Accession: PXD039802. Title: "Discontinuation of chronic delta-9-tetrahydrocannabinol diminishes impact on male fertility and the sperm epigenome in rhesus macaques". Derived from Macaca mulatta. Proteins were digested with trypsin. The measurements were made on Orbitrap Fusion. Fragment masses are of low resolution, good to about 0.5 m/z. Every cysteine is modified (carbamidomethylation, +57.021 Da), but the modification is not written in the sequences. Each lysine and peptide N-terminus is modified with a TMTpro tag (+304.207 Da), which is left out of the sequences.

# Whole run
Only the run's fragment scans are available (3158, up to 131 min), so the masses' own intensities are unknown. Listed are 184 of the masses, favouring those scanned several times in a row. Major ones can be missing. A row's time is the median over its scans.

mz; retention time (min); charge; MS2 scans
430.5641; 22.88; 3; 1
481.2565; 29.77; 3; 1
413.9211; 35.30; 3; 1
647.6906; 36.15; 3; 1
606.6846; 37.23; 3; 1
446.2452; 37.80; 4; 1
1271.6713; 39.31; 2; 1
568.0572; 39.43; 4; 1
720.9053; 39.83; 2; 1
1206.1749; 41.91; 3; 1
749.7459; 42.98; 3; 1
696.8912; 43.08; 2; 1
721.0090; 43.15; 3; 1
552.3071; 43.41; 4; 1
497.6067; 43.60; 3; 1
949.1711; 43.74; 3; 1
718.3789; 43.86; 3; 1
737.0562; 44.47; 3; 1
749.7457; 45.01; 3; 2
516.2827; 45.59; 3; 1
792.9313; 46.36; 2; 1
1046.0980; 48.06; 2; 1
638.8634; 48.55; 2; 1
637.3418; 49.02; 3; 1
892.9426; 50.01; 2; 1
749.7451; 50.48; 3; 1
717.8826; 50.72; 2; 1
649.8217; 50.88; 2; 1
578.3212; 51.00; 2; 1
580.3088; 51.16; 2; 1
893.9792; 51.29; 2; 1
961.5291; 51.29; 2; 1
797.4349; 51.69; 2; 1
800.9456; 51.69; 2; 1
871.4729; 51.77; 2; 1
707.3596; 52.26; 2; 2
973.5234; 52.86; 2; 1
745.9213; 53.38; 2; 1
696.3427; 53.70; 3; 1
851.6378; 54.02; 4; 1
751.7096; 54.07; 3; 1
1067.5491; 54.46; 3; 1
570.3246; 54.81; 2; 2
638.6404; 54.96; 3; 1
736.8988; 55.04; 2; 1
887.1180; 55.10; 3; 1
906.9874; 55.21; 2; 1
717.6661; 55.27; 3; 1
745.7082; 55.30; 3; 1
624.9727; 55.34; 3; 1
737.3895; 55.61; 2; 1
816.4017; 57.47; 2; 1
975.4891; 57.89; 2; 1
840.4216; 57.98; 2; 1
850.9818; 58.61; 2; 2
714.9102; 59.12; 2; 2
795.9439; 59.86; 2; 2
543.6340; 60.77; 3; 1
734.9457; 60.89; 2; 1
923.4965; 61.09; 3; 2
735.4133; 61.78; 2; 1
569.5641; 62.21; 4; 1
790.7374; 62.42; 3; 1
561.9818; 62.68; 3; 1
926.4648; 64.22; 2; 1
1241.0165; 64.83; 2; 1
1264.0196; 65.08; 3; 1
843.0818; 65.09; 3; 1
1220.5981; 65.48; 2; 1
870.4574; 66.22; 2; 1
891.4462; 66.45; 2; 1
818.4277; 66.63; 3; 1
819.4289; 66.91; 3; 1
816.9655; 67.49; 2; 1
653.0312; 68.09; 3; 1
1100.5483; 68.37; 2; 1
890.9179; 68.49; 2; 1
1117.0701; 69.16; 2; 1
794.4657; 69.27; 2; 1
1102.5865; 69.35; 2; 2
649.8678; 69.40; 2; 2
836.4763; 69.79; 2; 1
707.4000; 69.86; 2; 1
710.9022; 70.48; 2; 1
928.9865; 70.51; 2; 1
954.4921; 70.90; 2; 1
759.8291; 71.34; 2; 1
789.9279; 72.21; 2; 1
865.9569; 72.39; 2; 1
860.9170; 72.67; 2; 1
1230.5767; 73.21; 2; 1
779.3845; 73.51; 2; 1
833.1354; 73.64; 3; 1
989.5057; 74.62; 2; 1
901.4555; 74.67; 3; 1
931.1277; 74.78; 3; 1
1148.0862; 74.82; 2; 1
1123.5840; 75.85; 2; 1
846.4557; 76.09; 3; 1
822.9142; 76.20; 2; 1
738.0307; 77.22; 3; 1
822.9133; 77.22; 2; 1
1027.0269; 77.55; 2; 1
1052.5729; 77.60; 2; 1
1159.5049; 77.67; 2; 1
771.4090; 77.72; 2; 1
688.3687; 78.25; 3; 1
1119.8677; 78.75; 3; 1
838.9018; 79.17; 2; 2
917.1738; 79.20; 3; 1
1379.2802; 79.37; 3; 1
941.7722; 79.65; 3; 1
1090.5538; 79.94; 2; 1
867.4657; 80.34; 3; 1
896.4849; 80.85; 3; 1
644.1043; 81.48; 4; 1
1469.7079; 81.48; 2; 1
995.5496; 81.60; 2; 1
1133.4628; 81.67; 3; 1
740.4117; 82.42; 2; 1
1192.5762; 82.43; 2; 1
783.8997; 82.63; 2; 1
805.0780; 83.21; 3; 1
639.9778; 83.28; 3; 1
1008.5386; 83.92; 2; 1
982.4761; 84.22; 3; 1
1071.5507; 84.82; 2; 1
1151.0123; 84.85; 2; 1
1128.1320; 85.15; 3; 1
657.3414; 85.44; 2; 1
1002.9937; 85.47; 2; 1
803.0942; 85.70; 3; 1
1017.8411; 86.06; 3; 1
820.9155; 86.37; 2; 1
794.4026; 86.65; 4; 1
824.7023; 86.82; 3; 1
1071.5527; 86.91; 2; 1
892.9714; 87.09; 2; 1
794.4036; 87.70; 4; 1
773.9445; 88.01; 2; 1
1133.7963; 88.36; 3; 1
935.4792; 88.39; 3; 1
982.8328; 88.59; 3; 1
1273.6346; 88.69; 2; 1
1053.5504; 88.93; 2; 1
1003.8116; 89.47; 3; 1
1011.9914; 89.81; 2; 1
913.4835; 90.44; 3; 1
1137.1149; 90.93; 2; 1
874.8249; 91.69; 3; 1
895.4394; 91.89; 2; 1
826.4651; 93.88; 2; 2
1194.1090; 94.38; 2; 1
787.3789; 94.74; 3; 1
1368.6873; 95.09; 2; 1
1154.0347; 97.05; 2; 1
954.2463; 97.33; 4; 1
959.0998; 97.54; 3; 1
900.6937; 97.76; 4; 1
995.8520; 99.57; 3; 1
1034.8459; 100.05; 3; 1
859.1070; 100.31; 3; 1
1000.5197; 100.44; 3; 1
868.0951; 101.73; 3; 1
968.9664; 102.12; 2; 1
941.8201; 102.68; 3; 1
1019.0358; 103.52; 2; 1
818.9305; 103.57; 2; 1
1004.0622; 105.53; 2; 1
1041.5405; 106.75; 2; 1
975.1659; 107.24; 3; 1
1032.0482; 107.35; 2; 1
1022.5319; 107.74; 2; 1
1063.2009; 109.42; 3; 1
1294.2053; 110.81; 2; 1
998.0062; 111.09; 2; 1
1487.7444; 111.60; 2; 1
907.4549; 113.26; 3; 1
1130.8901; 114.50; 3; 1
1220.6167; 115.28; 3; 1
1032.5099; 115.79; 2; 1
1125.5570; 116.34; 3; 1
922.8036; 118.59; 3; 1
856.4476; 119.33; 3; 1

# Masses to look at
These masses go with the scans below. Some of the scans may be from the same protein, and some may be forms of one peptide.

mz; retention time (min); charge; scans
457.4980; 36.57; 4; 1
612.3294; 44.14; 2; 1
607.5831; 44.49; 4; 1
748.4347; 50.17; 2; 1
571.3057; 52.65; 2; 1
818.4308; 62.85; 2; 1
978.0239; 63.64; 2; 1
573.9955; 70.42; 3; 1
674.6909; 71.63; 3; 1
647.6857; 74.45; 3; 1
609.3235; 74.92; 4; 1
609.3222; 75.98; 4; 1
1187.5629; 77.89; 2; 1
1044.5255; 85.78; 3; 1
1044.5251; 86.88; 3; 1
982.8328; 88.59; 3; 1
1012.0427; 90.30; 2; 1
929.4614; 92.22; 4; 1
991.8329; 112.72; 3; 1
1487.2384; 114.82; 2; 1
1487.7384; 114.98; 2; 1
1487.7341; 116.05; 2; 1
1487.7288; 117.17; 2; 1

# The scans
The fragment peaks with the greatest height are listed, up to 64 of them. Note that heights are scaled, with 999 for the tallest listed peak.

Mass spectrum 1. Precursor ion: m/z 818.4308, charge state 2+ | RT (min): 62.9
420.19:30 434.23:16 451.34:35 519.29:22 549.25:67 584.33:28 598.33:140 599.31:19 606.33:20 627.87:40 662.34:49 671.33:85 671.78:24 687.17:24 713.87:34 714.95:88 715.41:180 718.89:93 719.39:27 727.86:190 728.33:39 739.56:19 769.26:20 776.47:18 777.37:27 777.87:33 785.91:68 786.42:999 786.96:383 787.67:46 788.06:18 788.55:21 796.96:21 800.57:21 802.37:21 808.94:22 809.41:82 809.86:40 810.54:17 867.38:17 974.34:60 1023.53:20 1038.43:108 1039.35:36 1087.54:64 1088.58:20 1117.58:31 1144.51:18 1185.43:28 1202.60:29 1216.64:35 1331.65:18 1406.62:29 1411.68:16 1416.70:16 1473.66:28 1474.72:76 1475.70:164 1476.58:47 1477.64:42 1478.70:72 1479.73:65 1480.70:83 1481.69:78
Annotated peaks: 598.33 y2, 1038.43 b6, 809.41 precursor-H2O++, 549.25 b2, 1087.54 y6, 662.34 b3, 1039.35 b6 isotope, 451.34 y1, 1202.60 y7, 1185.43 b7, 1088.58 y6 isotope, 599.31 y2 isotope, 776.47 b4
Proposed peptides:
1) EDLNM[Oxidation]DFK	probable, 90%

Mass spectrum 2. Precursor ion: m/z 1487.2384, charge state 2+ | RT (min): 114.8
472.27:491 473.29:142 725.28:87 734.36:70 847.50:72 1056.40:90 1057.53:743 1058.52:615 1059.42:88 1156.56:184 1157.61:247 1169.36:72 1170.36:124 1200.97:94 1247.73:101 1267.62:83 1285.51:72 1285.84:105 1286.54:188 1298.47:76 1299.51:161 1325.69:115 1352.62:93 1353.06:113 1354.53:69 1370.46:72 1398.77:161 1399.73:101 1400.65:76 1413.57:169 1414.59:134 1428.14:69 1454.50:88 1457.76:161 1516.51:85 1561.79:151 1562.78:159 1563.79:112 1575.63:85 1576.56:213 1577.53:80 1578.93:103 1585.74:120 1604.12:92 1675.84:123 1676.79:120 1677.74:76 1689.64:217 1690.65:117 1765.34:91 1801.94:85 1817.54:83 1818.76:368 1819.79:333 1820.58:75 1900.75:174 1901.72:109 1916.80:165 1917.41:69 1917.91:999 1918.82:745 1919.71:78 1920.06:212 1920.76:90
Annotated peaks: 1057.53 y9, 1058.52 y9 isotope, 472.27 y4, 1156.56 y10, 1916.80 b13, 1398.77 y12, 1562.78 y13 isotope, 1561.79 y13, 473.29 y4 isotope, 1675.84 y14, 1676.79 y14 isotope, 1399.73 y12 isotope, 725.28 b3, 1575.63 b10, 1267.62 y11-H2O, 1298.47 b8, 847.50 y7, 1285.51 y11, 1169.36 b7, 734.36 y6
Proposed peptides:
1) QEYSENNENYIEVPLIFDPVTR	confident, 99%

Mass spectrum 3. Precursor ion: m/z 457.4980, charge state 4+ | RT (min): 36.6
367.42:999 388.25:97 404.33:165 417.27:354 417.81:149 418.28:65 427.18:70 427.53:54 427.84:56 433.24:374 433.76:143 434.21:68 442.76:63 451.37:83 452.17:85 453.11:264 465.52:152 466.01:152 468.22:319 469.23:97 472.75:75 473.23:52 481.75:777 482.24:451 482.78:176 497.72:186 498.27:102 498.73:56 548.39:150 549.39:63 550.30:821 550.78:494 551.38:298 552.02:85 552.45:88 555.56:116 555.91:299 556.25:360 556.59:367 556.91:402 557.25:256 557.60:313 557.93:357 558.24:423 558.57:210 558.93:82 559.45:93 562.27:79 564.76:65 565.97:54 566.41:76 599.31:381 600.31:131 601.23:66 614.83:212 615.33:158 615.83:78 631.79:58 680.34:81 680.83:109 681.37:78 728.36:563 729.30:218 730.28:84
Annotated peaks: 367.42 y6+++, 550.30 y6++, 481.75 y5++, 728.36 b3, 599.31 b2, 433.24 b4++ or y1-H2O, 417.27 y4++, 468.22 b1, 453.11 precursor-H2O++++, 729.30 b3 isotope, 614.83 y7++, 497.72 b5++, 548.39 y2, 600.31 b2 isotope, 469.23 b1 isotope, 451.37 y1, 562.27 b6++, 549.39 y2 isotope
Proposed peptides:
1) YMEHEERPK	confident, 99%

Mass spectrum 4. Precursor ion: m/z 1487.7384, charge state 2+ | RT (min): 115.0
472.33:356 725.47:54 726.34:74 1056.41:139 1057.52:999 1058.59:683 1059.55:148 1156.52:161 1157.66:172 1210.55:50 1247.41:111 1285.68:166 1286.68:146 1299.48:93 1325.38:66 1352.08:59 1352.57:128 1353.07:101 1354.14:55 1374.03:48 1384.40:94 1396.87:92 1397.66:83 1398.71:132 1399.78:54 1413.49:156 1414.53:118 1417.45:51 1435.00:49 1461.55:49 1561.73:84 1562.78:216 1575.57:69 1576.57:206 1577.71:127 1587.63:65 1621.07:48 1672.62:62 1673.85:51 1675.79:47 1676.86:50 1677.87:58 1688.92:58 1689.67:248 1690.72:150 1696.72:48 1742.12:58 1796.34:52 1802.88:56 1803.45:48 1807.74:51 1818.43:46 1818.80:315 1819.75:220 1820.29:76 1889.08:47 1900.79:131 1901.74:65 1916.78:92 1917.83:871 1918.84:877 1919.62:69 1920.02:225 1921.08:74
Compared with scan 2, this peptide measures about 1.00 Da heavier. The peaks in common include scan 2's b3, y4, y9, y10, y11, y12, y13 and y14.
Annotated peaks: 1057.52 y9, 1917.83 b13, 1058.59 y9 isotope, 472.33 y4, 1818.80 b12, 1689.67 b11, 1819.75 b12 isotope, 1576.57 b10, 1285.68 y11, 1156.52 y10, 1413.49 b9, 1690.72 b11 isotope, 1286.68 y11 isotope, 1056.41 b6, 1398.71 y12, 1900.79 b13-NH3, 1577.71 b10 isotope, 1414.53 b9 isotope, 1299.48 b8, 1561.73 y13, 1901.74 b13-NH3 isotope, 1672.62 b11-NH3, 725.47 b3, 1399.78 y12 isotope, 1676.86 y14 isotope, 1675.79 y14
Proposed peptides:
1) QEYSEN[Deamidated]NENYIEVPLIFDPVTR	likely, 75%

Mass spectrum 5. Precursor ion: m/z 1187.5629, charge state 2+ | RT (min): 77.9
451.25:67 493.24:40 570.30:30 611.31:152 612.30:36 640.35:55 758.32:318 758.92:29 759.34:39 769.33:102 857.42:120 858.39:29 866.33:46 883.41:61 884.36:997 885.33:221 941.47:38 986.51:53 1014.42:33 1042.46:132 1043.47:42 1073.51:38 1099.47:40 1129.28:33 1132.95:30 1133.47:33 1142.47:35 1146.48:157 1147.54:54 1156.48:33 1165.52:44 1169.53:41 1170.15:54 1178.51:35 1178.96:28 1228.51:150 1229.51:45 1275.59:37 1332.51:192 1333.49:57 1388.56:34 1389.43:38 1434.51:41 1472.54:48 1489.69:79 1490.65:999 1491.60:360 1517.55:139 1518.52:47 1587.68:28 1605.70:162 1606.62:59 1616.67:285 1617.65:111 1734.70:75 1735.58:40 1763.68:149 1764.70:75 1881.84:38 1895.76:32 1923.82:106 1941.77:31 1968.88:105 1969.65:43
Annotated peaks: 1490.65 y10, 884.36 b5, 1491.60 y10 isotope, 758.32 y3, 1616.67 b12, 885.33 b5 isotope, 1332.51 y8, 1605.70 y11, 1146.48 y6, 611.31 y2, 1228.51 b9, 1763.68 b13, 1517.55 b11, 1042.46 b7, 857.42 y4, 1617.65 b12 isotope, 1923.82 b14, 1968.88 y14, 769.33 b4, 1764.70 b13 isotope, 1734.70 y12, 451.25 y1, 1606.62 y11 isotope, 1333.49 y8 isotope, 640.35 b3, 1147.54 y6 isotope, 986.51 y5, 1472.54 y10-H2O, 1518.52 b11 isotope, 866.33 b5-H2O, 1229.51 b9 isotope, 1043.47 b7 isotope, 1099.47 b8, 493.24 b2, 1735.58 y12 isotope, 1881.84 y13, 1275.59 y7, 1178.51 precursor-H2O++, 1388.56 b10, 1014.42 a7, 1895.76 a14, 858.39 y4 isotope, 1587.68 y11-H2O
Proposed peptides:
1) TSFEDGTGECEVFCK	confident, 99%

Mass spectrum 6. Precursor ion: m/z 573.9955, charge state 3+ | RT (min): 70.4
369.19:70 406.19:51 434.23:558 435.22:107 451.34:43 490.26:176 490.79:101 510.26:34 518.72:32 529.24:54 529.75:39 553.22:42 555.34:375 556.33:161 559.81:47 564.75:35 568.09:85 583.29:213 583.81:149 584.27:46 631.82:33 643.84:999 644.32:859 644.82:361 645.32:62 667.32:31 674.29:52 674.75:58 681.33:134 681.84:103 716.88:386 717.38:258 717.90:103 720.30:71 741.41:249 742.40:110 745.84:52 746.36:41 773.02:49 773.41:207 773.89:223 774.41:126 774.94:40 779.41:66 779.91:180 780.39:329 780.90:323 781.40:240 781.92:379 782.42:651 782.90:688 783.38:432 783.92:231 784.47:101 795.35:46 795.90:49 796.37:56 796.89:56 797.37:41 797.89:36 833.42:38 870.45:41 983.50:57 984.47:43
Annotated peaks: 643.84 y11++, 434.23 b1, 716.88 b10++, 555.34 y5, 741.41 y7, 773.89 b11++, 583.29 b7++, 490.26 b5++, 556.33 y5 isotope, 681.33 b9++, 742.40 y7 isotope, 435.22 b1 isotope, 568.09 precursor-H2O+++, 983.50 y9, 406.19 a1, 984.47 y9 isotope, 553.22 a2, 870.45 y8, 631.82 b8++
Proposed peptides:
1) EFRLEGEPVALR	confident, 99%

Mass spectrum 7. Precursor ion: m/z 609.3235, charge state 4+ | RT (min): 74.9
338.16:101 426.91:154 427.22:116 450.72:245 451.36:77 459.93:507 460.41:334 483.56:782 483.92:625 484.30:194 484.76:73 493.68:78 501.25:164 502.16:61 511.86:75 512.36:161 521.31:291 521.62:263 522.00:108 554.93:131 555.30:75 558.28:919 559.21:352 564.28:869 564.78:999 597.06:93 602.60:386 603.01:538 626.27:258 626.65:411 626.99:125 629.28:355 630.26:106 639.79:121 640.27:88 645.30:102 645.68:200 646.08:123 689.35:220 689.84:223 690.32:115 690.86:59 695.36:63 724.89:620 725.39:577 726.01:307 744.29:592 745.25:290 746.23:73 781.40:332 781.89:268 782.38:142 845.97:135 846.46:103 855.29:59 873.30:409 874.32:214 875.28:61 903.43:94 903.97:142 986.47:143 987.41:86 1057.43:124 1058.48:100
Annotated peaks: 558.28 y4, 564.28 b3, 483.56 b11+++, 724.89 b11++, 744.29 y6, 603.01 b14+++, 459.93 b10+++, 626.65 b15+++, 873.30 y7, 629.28 y5, 559.21 y4 isotope, 781.40 b12++, 745.25 y6 isotope, 521.62 b12+++, 689.84 b10++, 874.32 y7 isotope, 501.25 y3, 986.47 y8, 903.97 b14++, 845.97 b13++, 1057.43 y9, 639.79 b9++, 427.22 b9+++, 630.26 y5 isotope, 338.16 y2, 1058.48 y9 isotope, 987.41 y8 isotope, 493.68 y8++, 502.16 y3 isotope, 855.29 y7-H2O
Proposed peptides:
1) GTTHLLVHDVALEDAGYYR	confident, 99%

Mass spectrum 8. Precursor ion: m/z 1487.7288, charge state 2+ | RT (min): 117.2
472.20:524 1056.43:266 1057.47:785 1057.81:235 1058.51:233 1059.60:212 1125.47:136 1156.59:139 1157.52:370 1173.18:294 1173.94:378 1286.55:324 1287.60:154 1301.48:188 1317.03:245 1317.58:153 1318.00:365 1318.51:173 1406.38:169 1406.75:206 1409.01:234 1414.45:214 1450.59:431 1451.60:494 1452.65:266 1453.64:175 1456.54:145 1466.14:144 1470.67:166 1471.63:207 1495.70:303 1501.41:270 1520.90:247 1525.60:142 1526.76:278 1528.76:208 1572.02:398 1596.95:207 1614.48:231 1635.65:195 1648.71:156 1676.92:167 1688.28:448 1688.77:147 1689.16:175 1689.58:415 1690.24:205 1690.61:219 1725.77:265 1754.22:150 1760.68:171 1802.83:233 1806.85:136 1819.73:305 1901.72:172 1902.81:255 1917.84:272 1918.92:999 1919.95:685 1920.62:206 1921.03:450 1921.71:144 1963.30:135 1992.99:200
Annotated peaks: 1918.92 y16, 1057.47 y9, 1919.95 y16 isotope, 472.20 y4, 1689.58 b11, 1917.84 b13, 1056.43 b6, 1156.59 y10, 1125.47 y19++
Proposed peptides:
1) QEYSEN[Deamidated]NENYIEVPLIFDPVTR	possible, 40%
2) QEYSENNEN[Deamidated]YIEVPLIFDPVTR	unlikely, 5%

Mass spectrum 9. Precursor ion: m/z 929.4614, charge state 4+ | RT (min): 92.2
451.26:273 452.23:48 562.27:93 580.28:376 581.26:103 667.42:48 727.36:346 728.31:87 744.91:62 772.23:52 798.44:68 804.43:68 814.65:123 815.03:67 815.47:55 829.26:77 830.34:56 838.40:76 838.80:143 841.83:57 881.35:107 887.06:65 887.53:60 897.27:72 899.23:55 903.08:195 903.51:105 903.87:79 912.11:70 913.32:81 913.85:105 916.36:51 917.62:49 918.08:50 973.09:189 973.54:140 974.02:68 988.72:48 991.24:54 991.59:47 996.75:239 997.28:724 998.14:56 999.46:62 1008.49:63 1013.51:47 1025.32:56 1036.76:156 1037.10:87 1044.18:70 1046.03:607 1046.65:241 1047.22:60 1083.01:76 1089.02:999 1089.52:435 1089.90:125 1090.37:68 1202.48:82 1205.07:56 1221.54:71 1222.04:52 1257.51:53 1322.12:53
Annotated peaks: 1089.02 b27+++, 1046.03 b26+++, 580.28 y2, 727.36 y3, 451.26 y1, 996.75 b25+++, 881.35 b22+++ or b5-NH3, 581.26 y2 isotope, 562.27 y2-H2O, 728.31 y3 isotope, 1202.48 y7, 913.32 y5, 1221.54 b20++, 798.44 y4, 452.23 y1 isotope
Proposed peptides:
1) HIDIDPNNAHILDGNAADLQAECDAFEK	probable, 90%

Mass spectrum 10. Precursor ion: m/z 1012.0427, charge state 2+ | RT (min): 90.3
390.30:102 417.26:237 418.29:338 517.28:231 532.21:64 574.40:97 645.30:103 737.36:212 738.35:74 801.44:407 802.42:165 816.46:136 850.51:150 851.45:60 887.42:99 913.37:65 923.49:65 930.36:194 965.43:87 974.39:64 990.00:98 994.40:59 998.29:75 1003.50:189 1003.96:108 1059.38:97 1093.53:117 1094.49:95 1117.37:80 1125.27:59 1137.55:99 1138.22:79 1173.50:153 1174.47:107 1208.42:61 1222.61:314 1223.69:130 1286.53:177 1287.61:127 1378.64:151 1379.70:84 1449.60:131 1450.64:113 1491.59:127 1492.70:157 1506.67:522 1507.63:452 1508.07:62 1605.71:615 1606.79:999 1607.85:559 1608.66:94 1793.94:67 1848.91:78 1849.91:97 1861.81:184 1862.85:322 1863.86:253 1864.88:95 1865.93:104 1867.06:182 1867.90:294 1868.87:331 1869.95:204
Annotated peaks: 1606.79 b12, 1605.71 y14, 1607.85 b12 isotope, 1506.67 y13, 1507.63 y13 isotope, 801.44 y7, 418.29 b1, 1222.61 b8, 417.26 y3, 517.28 b2, 737.36 b4, 930.36 y8, 1286.53 y11, 802.42 y7 isotope, 1173.50 y10, 1378.64 b10, 850.51 b5, 1449.60 y12, 1223.69 b8 isotope, 1287.61 y11 isotope, 1093.53 b7, 1450.64 y12 isotope, 1003.96 precursor-NH3++, 1174.47 y10 isotope, 645.30 y5, 390.30 a1, 1059.38 y9, 574.40 b3, 1849.91 b14 isotope, 1094.49 b7 isotope, 1379.70 b10 isotope, 1848.91 b14, 738.35 b4 isotope, 913.37 y8-NH3, 532.21 y4, 851.45 b5 isotope
Proposed peptides:
1) IVGYLNEEGVLDQNR	confident, 99%

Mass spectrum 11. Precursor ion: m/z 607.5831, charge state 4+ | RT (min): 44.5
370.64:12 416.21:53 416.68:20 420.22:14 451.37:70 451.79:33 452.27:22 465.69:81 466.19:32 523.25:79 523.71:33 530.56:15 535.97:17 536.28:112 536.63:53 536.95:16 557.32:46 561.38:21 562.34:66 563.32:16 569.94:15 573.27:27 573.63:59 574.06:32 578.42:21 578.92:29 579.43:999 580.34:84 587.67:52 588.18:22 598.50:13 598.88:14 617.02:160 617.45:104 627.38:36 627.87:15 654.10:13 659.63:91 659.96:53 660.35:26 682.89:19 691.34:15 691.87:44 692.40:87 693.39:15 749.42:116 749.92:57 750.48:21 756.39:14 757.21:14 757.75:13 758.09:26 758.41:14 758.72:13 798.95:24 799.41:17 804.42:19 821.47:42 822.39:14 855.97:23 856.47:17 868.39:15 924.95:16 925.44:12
Annotated peaks: 579.43 y2, 617.02 b10+++, 749.42 y7++, 536.28 b8+++, 692.40 y3, 580.34 y2 isotope, 465.69 b5++, 523.25 b6++, 451.37 y1, 562.34 y2-NH3, 416.21 b4++, 557.32 b2, 821.47 y4, 561.38 y2-H2O, 563.32 y2-NH3 isotope, 693.39 y3 isotope, 822.39 y4 isotope
Proposed peptides:
1) DHCNVDEKEIQK	confident, 99%

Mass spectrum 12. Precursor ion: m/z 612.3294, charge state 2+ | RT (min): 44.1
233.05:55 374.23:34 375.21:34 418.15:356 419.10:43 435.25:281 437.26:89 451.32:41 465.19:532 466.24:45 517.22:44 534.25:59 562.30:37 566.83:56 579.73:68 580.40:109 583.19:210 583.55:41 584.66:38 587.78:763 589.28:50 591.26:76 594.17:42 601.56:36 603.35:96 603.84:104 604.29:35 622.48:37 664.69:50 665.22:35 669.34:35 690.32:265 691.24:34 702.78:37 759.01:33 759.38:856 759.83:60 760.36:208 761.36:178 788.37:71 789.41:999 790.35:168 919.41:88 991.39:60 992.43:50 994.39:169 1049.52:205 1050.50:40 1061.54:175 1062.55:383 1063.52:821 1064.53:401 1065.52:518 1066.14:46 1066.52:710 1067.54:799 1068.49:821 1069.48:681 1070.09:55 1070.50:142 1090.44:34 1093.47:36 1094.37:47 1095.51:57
Annotated peaks: 789.41 b4, 759.38 y6, 465.19 b1, 418.15 y3-NH3, 435.25 y3, 690.32 b3, 1049.52 b6, 790.35 b4 isotope, 603.35 precursor-H2O++, 437.26 a1, 466.24 b1 isotope, 517.22 y4-NH3, 419.10 y3-NH3 isotope, 1050.50 b6 isotope, 562.30 b2, 691.24 b3 isotope
Proposed peptides:
1) CPQVPYR	possible, 60%

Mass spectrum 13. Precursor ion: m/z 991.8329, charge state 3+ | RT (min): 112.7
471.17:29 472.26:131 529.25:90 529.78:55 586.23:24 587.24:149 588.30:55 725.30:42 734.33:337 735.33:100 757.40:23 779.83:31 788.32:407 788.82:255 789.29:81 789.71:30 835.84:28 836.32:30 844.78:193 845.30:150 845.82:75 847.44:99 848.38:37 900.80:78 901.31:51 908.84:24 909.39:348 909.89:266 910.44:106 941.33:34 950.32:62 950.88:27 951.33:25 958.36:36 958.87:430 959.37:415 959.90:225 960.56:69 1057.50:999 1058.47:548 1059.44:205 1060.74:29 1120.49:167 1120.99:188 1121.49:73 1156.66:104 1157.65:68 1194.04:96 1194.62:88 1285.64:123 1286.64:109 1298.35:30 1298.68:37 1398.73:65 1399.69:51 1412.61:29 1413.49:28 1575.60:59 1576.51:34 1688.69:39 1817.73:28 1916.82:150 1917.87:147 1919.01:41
Same neutral mass as scan 2, in a different charge state, but 2 min earlier. Shared peaks include scan 2's b13, y4, y6, y7, y9, y10, y11 and y12.
Annotated peaks: 1057.50 y9, 1058.47 y9 isotope, 958.87 b13++, 788.32 b10++, 909.39 b12++, 734.33 y6, 844.78 b11++, 1120.99 b16++, 1916.82 b13, 587.24 y5, 1917.87 b13 isotope, 472.26 y4, 1285.64 y11, 1286.64 y11 isotope, 1156.66 y10, 735.33 y6 isotope, 847.44 y7, 1194.04 b17++, 529.25 y9++, 1157.65 y10 isotope, 1398.73 y12, 1575.60 b10, 588.30 y5 isotope, 1399.69 y12 isotope, 725.30 b3, 1688.69 b11, 1298.68 b8, 848.38 y7 isotope, 941.33 b5, 1576.51 b10 isotope, 1412.61 b9, 835.84 b11-H2O++, 1413.49 b9 isotope, 1817.73 b12
Proposed peptides:
1) QEYSENNENYIEVPLIFDPVTR	confident, 99%

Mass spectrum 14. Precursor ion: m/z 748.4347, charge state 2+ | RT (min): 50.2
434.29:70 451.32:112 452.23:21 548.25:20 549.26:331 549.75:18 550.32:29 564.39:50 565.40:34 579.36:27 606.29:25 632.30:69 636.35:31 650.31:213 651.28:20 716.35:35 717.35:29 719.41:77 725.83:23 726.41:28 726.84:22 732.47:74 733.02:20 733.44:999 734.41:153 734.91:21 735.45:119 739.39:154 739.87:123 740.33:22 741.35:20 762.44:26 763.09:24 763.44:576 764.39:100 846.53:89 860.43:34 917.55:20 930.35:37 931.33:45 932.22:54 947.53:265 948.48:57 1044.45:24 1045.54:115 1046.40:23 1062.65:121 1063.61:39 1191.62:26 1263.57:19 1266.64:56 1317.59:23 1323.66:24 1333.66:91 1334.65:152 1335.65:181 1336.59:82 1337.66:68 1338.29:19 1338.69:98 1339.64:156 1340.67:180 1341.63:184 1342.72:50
Annotated peaks: 733.44 y4, 763.44 b4, 549.26 b2, 947.53 y6, 650.31 b3, 739.39 precursor-H2O++, 734.41 y4 isotope, 1062.65 y7, 1045.54 b7, 451.32 y1, 764.39 b4 isotope, 846.53 y5, 632.30 b3-H2O, 948.48 y6 isotope, 1063.61 y7 isotope, 716.35 y4-NH3, 860.43 b5, 636.35 y3, 579.36 y2, 1046.40 b7 isotope, 452.23 y1 isotope, 651.28 b3 isotope, 917.55 b6
Proposed peptides:
1) EDTLPGQK	confident, 99%

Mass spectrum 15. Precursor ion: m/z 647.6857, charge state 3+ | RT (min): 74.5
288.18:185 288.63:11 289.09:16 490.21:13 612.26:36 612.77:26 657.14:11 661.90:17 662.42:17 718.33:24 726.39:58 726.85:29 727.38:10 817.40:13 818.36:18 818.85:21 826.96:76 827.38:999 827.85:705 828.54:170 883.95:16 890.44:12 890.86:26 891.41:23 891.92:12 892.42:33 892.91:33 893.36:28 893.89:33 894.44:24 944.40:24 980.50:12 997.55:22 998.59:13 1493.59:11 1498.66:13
Annotated peaks: 827.38 b11++, 288.18 y2, 726.39 b9++, 612.26 b7++, 944.40 y8, 718.33 y6, 997.55 b5, 998.59 b5 isotope
Proposed peptides:
1) RIPYYPEVESDLR	confident, 99%

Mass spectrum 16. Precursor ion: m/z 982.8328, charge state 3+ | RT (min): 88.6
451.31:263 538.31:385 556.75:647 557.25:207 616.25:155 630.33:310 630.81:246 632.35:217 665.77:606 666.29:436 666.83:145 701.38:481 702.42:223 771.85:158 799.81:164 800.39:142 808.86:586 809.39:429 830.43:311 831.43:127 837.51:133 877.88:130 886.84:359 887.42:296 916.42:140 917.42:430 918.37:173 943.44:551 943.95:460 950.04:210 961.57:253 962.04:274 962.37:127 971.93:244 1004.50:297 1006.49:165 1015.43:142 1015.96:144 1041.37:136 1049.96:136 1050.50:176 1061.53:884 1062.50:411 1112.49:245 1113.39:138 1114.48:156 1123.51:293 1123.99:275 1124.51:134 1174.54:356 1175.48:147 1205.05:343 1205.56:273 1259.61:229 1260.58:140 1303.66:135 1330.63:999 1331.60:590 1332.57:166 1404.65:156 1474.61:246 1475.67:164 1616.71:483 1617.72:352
Annotated peaks: 1330.63 b9, 1061.53 y7, 556.75 b7++, 665.77 b9++, 1331.60 b9 isotope, 808.86 y12++, 943.44 b14++, 1616.71 y12, 701.38 y3, 917.42 y5, 1062.50 y7 isotope, 538.31 y2, 886.84 b13++, 1174.54 y8, 1617.72 y12 isotope, 1205.05 b19++, 830.43 y4, 630.33 b8++, 1004.50 y6, 1123.51 b18++, 451.31 y1, 1112.49 b7, 971.93 b15++, 1259.61 b8, 702.42 y3 isotope, 632.35 b3, 918.37 y5 isotope, 1006.49 b16-H2O++, 771.85 b11++, 1114.48 b18-H2O++, 1404.65 y10, 1175.48 y8 isotope, 1015.96 b16++, 1260.58 b8 isotope, 1113.39 b7 isotope, 1049.96 b17-H2O++, 1303.66 y9, 877.88 b13-H2O++, 831.43 y4 isotope
Proposed peptides:
1) IVDHDLDFAPDTELGSSEYSK	confident, 99%

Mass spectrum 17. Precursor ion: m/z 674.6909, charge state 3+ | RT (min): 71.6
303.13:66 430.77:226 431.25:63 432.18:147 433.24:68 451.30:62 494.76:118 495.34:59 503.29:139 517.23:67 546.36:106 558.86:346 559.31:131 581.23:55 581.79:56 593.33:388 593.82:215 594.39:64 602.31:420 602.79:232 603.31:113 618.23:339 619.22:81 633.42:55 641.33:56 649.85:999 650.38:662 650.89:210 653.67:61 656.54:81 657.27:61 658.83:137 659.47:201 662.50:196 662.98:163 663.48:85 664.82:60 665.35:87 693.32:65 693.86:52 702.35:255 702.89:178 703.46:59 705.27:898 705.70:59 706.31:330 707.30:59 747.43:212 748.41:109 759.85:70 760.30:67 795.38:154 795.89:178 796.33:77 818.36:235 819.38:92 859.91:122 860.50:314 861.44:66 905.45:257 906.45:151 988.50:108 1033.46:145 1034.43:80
Annotated peaks: nothing assigned
Proposed peptides: no confident match

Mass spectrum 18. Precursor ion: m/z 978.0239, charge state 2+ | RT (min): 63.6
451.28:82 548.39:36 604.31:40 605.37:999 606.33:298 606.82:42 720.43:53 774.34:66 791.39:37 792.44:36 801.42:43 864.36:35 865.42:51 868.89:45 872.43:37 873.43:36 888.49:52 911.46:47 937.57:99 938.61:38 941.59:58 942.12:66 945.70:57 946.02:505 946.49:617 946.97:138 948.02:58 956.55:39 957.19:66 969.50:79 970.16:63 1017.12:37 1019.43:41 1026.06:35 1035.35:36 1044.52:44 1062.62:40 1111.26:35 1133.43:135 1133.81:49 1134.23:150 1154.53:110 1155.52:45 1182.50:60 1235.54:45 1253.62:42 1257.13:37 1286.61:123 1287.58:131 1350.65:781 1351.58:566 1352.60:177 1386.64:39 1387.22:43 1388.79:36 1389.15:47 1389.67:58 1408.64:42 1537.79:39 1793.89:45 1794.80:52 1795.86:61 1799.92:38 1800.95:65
Annotated peaks: 605.37 y3, 1350.65 b9, 1351.58 b9 isotope, 606.33 y3 isotope, 451.28 y1, 720.43 y4, 888.49 b5, 1235.54 b8, 1408.64 y10, 1537.79 y11, 791.39 y5, 1035.35 b6
Proposed peptides:
1) IENLNM[Oxidation]EADPGK	confident, 99%

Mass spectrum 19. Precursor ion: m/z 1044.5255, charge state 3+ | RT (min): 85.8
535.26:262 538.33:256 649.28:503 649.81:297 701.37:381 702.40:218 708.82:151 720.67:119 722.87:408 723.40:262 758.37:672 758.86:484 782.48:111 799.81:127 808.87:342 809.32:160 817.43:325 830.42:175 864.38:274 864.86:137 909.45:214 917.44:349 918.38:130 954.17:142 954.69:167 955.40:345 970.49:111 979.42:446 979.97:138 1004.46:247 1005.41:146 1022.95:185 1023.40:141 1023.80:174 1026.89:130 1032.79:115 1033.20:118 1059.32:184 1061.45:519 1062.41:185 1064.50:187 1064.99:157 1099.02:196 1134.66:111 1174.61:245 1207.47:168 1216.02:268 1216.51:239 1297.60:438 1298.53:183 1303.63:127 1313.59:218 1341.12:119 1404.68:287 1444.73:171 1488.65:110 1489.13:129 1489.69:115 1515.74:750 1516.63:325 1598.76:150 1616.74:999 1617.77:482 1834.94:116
Compared with scan 16, the neutral mass is about 185.08 Da heavier. The peaks in common include that scan's y5, y6, y7, y8, y9, y10, y12 and y12++. Moved by the same mass, divided by the ion's charge: scan 16's b3 to 817.43 (b5 here), b7++ to 649.28 (b9++ here), b8 to 1444.73 (b10 here), b8++ to 722.87 (b10++ here), b9 to 1515.74 (b11 here).
Annotated peaks: 1616.74 y12, 1515.74 b11, 758.37 b11++, 1061.45 y7, 649.28 b9++, 1617.77 y12 isotope, 979.42 b15++, 1297.60 b9 or b21++, 722.87 b10++, 701.37 y3, 917.44 y5, 808.87 y12++, 817.43 b5, 1516.63 b11 isotope, 1404.68 y10, 864.38 b13++, 535.26 b7++, 538.33 y2, 1004.46 y6, 1174.61 y8, 1216.51 b20++, 1099.02 b18-H2O++, 1064.50 b17++, 1022.95 y16-H2O++, 1062.41 y7 isotope, 830.42 y4, 1444.73 b10, 1598.76 y12-H2O, 1005.41 y6 isotope, 918.38 y5 isotope, 799.81 y12-H2O++, 1303.63 y9, 1341.12 b22++, 1834.94 y14, 970.49 b15-H2O++
Proposed peptides:
1) GQIVDHDLDFAPDTELGSSEYSK	confident, 99%

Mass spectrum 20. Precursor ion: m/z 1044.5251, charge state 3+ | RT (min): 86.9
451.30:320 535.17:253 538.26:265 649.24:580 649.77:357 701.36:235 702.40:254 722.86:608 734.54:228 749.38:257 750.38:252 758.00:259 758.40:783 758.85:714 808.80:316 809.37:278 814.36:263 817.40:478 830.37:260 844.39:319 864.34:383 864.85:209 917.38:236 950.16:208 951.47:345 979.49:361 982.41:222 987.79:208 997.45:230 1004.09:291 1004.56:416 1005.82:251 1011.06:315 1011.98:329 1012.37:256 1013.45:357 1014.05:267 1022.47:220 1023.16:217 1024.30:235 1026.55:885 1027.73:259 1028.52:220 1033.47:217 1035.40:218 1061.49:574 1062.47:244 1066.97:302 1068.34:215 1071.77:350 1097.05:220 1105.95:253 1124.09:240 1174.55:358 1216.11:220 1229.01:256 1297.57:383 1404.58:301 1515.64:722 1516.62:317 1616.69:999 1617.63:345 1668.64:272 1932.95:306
The same precursor as scan 19. Shared peaks include scan 19's y4, y5, y6, y7, y8, y10, y12 and y12++.
Annotated peaks: 1616.69 y12, 758.40 b11++, 1515.64 b11, 722.86 b10++, 649.24 b9++, 1061.49 y7, 817.40 b5, 1004.56 y6, 1297.57 b9 or b21++, 864.34 b13++, 979.49 b15++, 1174.55 y8, 1617.63 y12 isotope, 451.30 y1, 844.39 y13++, 1516.62 b11 isotope, 808.80 y12++, 1404.58 y10, 538.26 y2, 830.37 y4, 749.38 b11-H2O++, 702.40 b4, 535.17 b7++, 1062.47 y7 isotope, 917.38 y5, 701.36 y3, 1216.11 b20++, 1023.16 y16-H2O++
Proposed peptides:
1) GQIVDHDLDFAPDTELGSSEYSK	confident, 99%

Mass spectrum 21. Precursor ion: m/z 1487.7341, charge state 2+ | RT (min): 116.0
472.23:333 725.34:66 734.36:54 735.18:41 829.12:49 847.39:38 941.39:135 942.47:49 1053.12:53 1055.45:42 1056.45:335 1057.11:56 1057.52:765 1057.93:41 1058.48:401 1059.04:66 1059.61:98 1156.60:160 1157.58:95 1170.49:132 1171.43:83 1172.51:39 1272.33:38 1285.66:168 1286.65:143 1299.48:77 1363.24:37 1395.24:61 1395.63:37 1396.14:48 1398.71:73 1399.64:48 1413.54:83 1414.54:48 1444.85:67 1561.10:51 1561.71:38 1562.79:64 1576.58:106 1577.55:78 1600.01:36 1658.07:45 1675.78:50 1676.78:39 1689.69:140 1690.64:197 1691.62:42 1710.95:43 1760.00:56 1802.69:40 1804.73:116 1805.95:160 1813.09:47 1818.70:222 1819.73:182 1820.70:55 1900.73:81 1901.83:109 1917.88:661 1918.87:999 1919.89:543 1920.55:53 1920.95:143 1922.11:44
Compared with scan 13, this peptide measures about 0.98 Da heavier. Shared peaks include that scan's b5, y4, y6, y7, y9, y10, y11 and y12.
Annotated peaks: 1918.87 y16, 1057.52 y9, 1917.88 b13, 1919.89 y16 isotope, 1056.45 b6, 472.23 y4, 1818.70 b12, 1819.73 b12 isotope, 1285.66 y11, 1156.60 y10, 1286.65 y11 isotope, 1689.69 b11, 941.39 b5, 1170.49 b7, 1804.73 y15, 1901.83 y16-NH3, 1576.58 b10, 1157.58 y10 isotope, 1413.54 b9, 1171.43 b7 isotope, 1900.73 b13-NH3, 1577.55 b10 isotope, 1299.48 b8, 1398.71 y12, 725.34 b3, 734.36 y6, 1675.78 y14, 1399.64 y12 isotope, 1414.54 b9 isotope, 1676.78 y14 isotope, 847.39 y7, 1561.71 y13, 1395.63 b9-H2O
Proposed peptides:
1) QEYSEN[Deamidated]NENYIEVPLIFDPVTR	likely, 75%
2) QEYSENN[Deamidated]ENYIEVPLIFDPVTR	unlikely, 25%

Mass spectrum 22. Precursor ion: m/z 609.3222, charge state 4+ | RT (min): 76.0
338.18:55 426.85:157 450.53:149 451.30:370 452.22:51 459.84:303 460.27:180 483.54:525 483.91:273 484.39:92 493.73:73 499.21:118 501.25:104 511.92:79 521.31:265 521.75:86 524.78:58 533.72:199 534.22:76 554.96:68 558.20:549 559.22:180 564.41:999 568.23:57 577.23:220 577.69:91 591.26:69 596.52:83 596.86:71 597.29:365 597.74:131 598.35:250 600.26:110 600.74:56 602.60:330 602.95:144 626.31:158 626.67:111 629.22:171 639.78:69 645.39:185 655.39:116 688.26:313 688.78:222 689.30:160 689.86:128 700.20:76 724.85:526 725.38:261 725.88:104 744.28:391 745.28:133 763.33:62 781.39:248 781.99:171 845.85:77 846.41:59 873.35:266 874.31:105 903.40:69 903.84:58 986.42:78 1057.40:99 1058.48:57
The same precursor as scan 7. The peaks in common include scan 7's y2, y3, y4, y5, y6, y7, y8++ and y9.
Annotated peaks: 564.41 b3 or b13+++, 558.20 y4, 724.85 b11++, 483.54 b11+++, 744.28 y6, 602.60 b14+++, 459.84 b10+++, 873.35 y7, 781.39 b12++, 559.22 y4 isotope, 629.22 y5, 745.28 y6 isotope, 874.31 y7 isotope, 501.25 y3, 1057.40 y9, 845.85 b13++, 493.73 y8++, 639.78 b9++, 903.40 b14++, 1058.48 y9 isotope, 338.18 y2
Proposed peptides:
1) GTTHLLVHDVALEDAGYYR	confident, 99%

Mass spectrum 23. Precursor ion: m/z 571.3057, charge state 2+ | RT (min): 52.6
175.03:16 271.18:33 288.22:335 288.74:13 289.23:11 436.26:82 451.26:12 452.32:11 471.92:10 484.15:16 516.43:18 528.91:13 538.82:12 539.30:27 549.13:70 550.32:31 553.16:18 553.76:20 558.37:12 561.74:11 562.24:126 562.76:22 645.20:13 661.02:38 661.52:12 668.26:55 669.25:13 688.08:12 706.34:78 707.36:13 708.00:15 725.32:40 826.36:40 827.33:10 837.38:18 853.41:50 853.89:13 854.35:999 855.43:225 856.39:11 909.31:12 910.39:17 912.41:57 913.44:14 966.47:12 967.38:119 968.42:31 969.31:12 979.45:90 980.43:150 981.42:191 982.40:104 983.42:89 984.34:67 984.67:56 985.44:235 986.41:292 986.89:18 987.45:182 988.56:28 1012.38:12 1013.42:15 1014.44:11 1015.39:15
Annotated peaks: 854.35 b5, 288.22 y2 or y5++, 855.43 b5 isotope, 562.24 precursor-H2O++, 967.38 b6, 436.26 b1, 706.34 y6, 549.13 b2-H2O, 668.26 b3, 725.32 b4, 826.36 a5, 271.18 y2-NH3, 968.42 b6 isotope, 550.32 b2-H2O isotope, 539.30 a2, 669.25 b3 isotope
Proposed peptides:
1) MMTGELR	probable, 95%

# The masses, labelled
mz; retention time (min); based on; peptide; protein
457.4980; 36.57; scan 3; YMEHEERPK; HSPA4L
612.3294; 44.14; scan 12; CPQVPYR (uncertain); Interleukin-1 receptor type 2 (A0A8J8XTE9), if the peptide is right
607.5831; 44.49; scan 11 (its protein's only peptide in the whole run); DHCNVDEKEIQK; DEFB129 (rests on one peptide)
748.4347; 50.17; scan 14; EDTLPGQK; BSG
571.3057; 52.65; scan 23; MMTGELR; Lactoperoxidase (G7NHR9)
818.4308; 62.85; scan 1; EDLNM[Oxidation]DFK; Interleukin-1 receptor type 2 (A0A8J8XTE9)
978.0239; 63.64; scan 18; IENLNM[Oxidation]EADPGK; BSG
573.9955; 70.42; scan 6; EFRLEGEPVALR; Interleukin-1 receptor type 2 (A0A8J8XTE9)
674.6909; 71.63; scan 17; unlabelled; -
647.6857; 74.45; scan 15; RIPYYPEVESDLR; SPAG11B
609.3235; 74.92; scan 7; GTTHLLVHDVALEDAGYYR; Interleukin-1 receptor type 2 (A0A8J8XTE9)
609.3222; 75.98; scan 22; GTTHLLVHDVALEDAGYYR; Interleukin-1 receptor type 2 (A0A8J8XTE9)
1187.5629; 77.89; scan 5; TSFEDGTGECEVFCK; HSPA4L
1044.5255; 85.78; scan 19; GQIVDHDLDFAPDTELGSSEYSK; Lactoperoxidase (G7NHR9)
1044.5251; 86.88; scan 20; GQIVDHDLDFAPDTELGSSEYSK; Lactoperoxidase (G7NHR9)
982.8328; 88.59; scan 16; IVDHDLDFAPDTELGSSEYSK; Lactoperoxidase (G7NHR9)
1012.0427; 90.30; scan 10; IVGYLNEEGVLDQNR; Lactoperoxidase (G7NHR9)
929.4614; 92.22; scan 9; HIDIDPNNAHILDGNAADLQAECDAFEK; GNPDA2
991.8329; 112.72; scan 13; QEYSENNENYIEVPLIFDPVTR; Interleukin-1 receptor type 2 (A0A8J8XTE9)
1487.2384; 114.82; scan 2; QEYSENNENYIEVPLIFDPVTR; Interleukin-1 receptor type 2 (A0A8J8XTE9)
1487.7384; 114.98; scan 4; QEYSEN[Deamidated]NENYIEVPLIFDPVTR (uncertain); Interleukin-1 receptor type 2 (A0A8J8XTE9), if the peptide is right
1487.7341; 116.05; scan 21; QEYSEN[Deamidated]NENYIEVPLIFDPVTR (site uncertain); Interleukin-1 receptor type 2 (A0A8J8XTE9)
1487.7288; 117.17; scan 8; QEYSEN[Deamidated]NENYIEVPLIFDPVTR (only a guess); Interleukin-1 receptor type 2 (A0A8J8XTE9), if the peptide is right

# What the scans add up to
- Scans 1, 2, 6, 7, 13, 21 and 22: 4 peptides of Interleukin-1 receptor type 2 (EGK_05626, A0A8J8XTE9). These scans cover residues 38-49, 188-206 and 296-325 of its 398 residues. Scans 4, 8 and 12 may belong here too.
- Scans 3 and 5: 2 peptides of Heat shock 70 kDa protein 4L (HSPA4L, A0A1D5R641). These scans cover residues 408-422 and 693-701 of its 840 residues.
- Scans 10, 16, 19, 20 and 23: 4 peptides of Lactoperoxidase (EGK_08576, G7NHR9). These scans cover residues 199-213, 221-243 and 529-535 of its 715 residues.
- Scans 14 and 18: 2 peptides of Basigin (BSG, A0A5F8AUS2). These scans cover residues 222-229 and 333-344 of its 588 residues.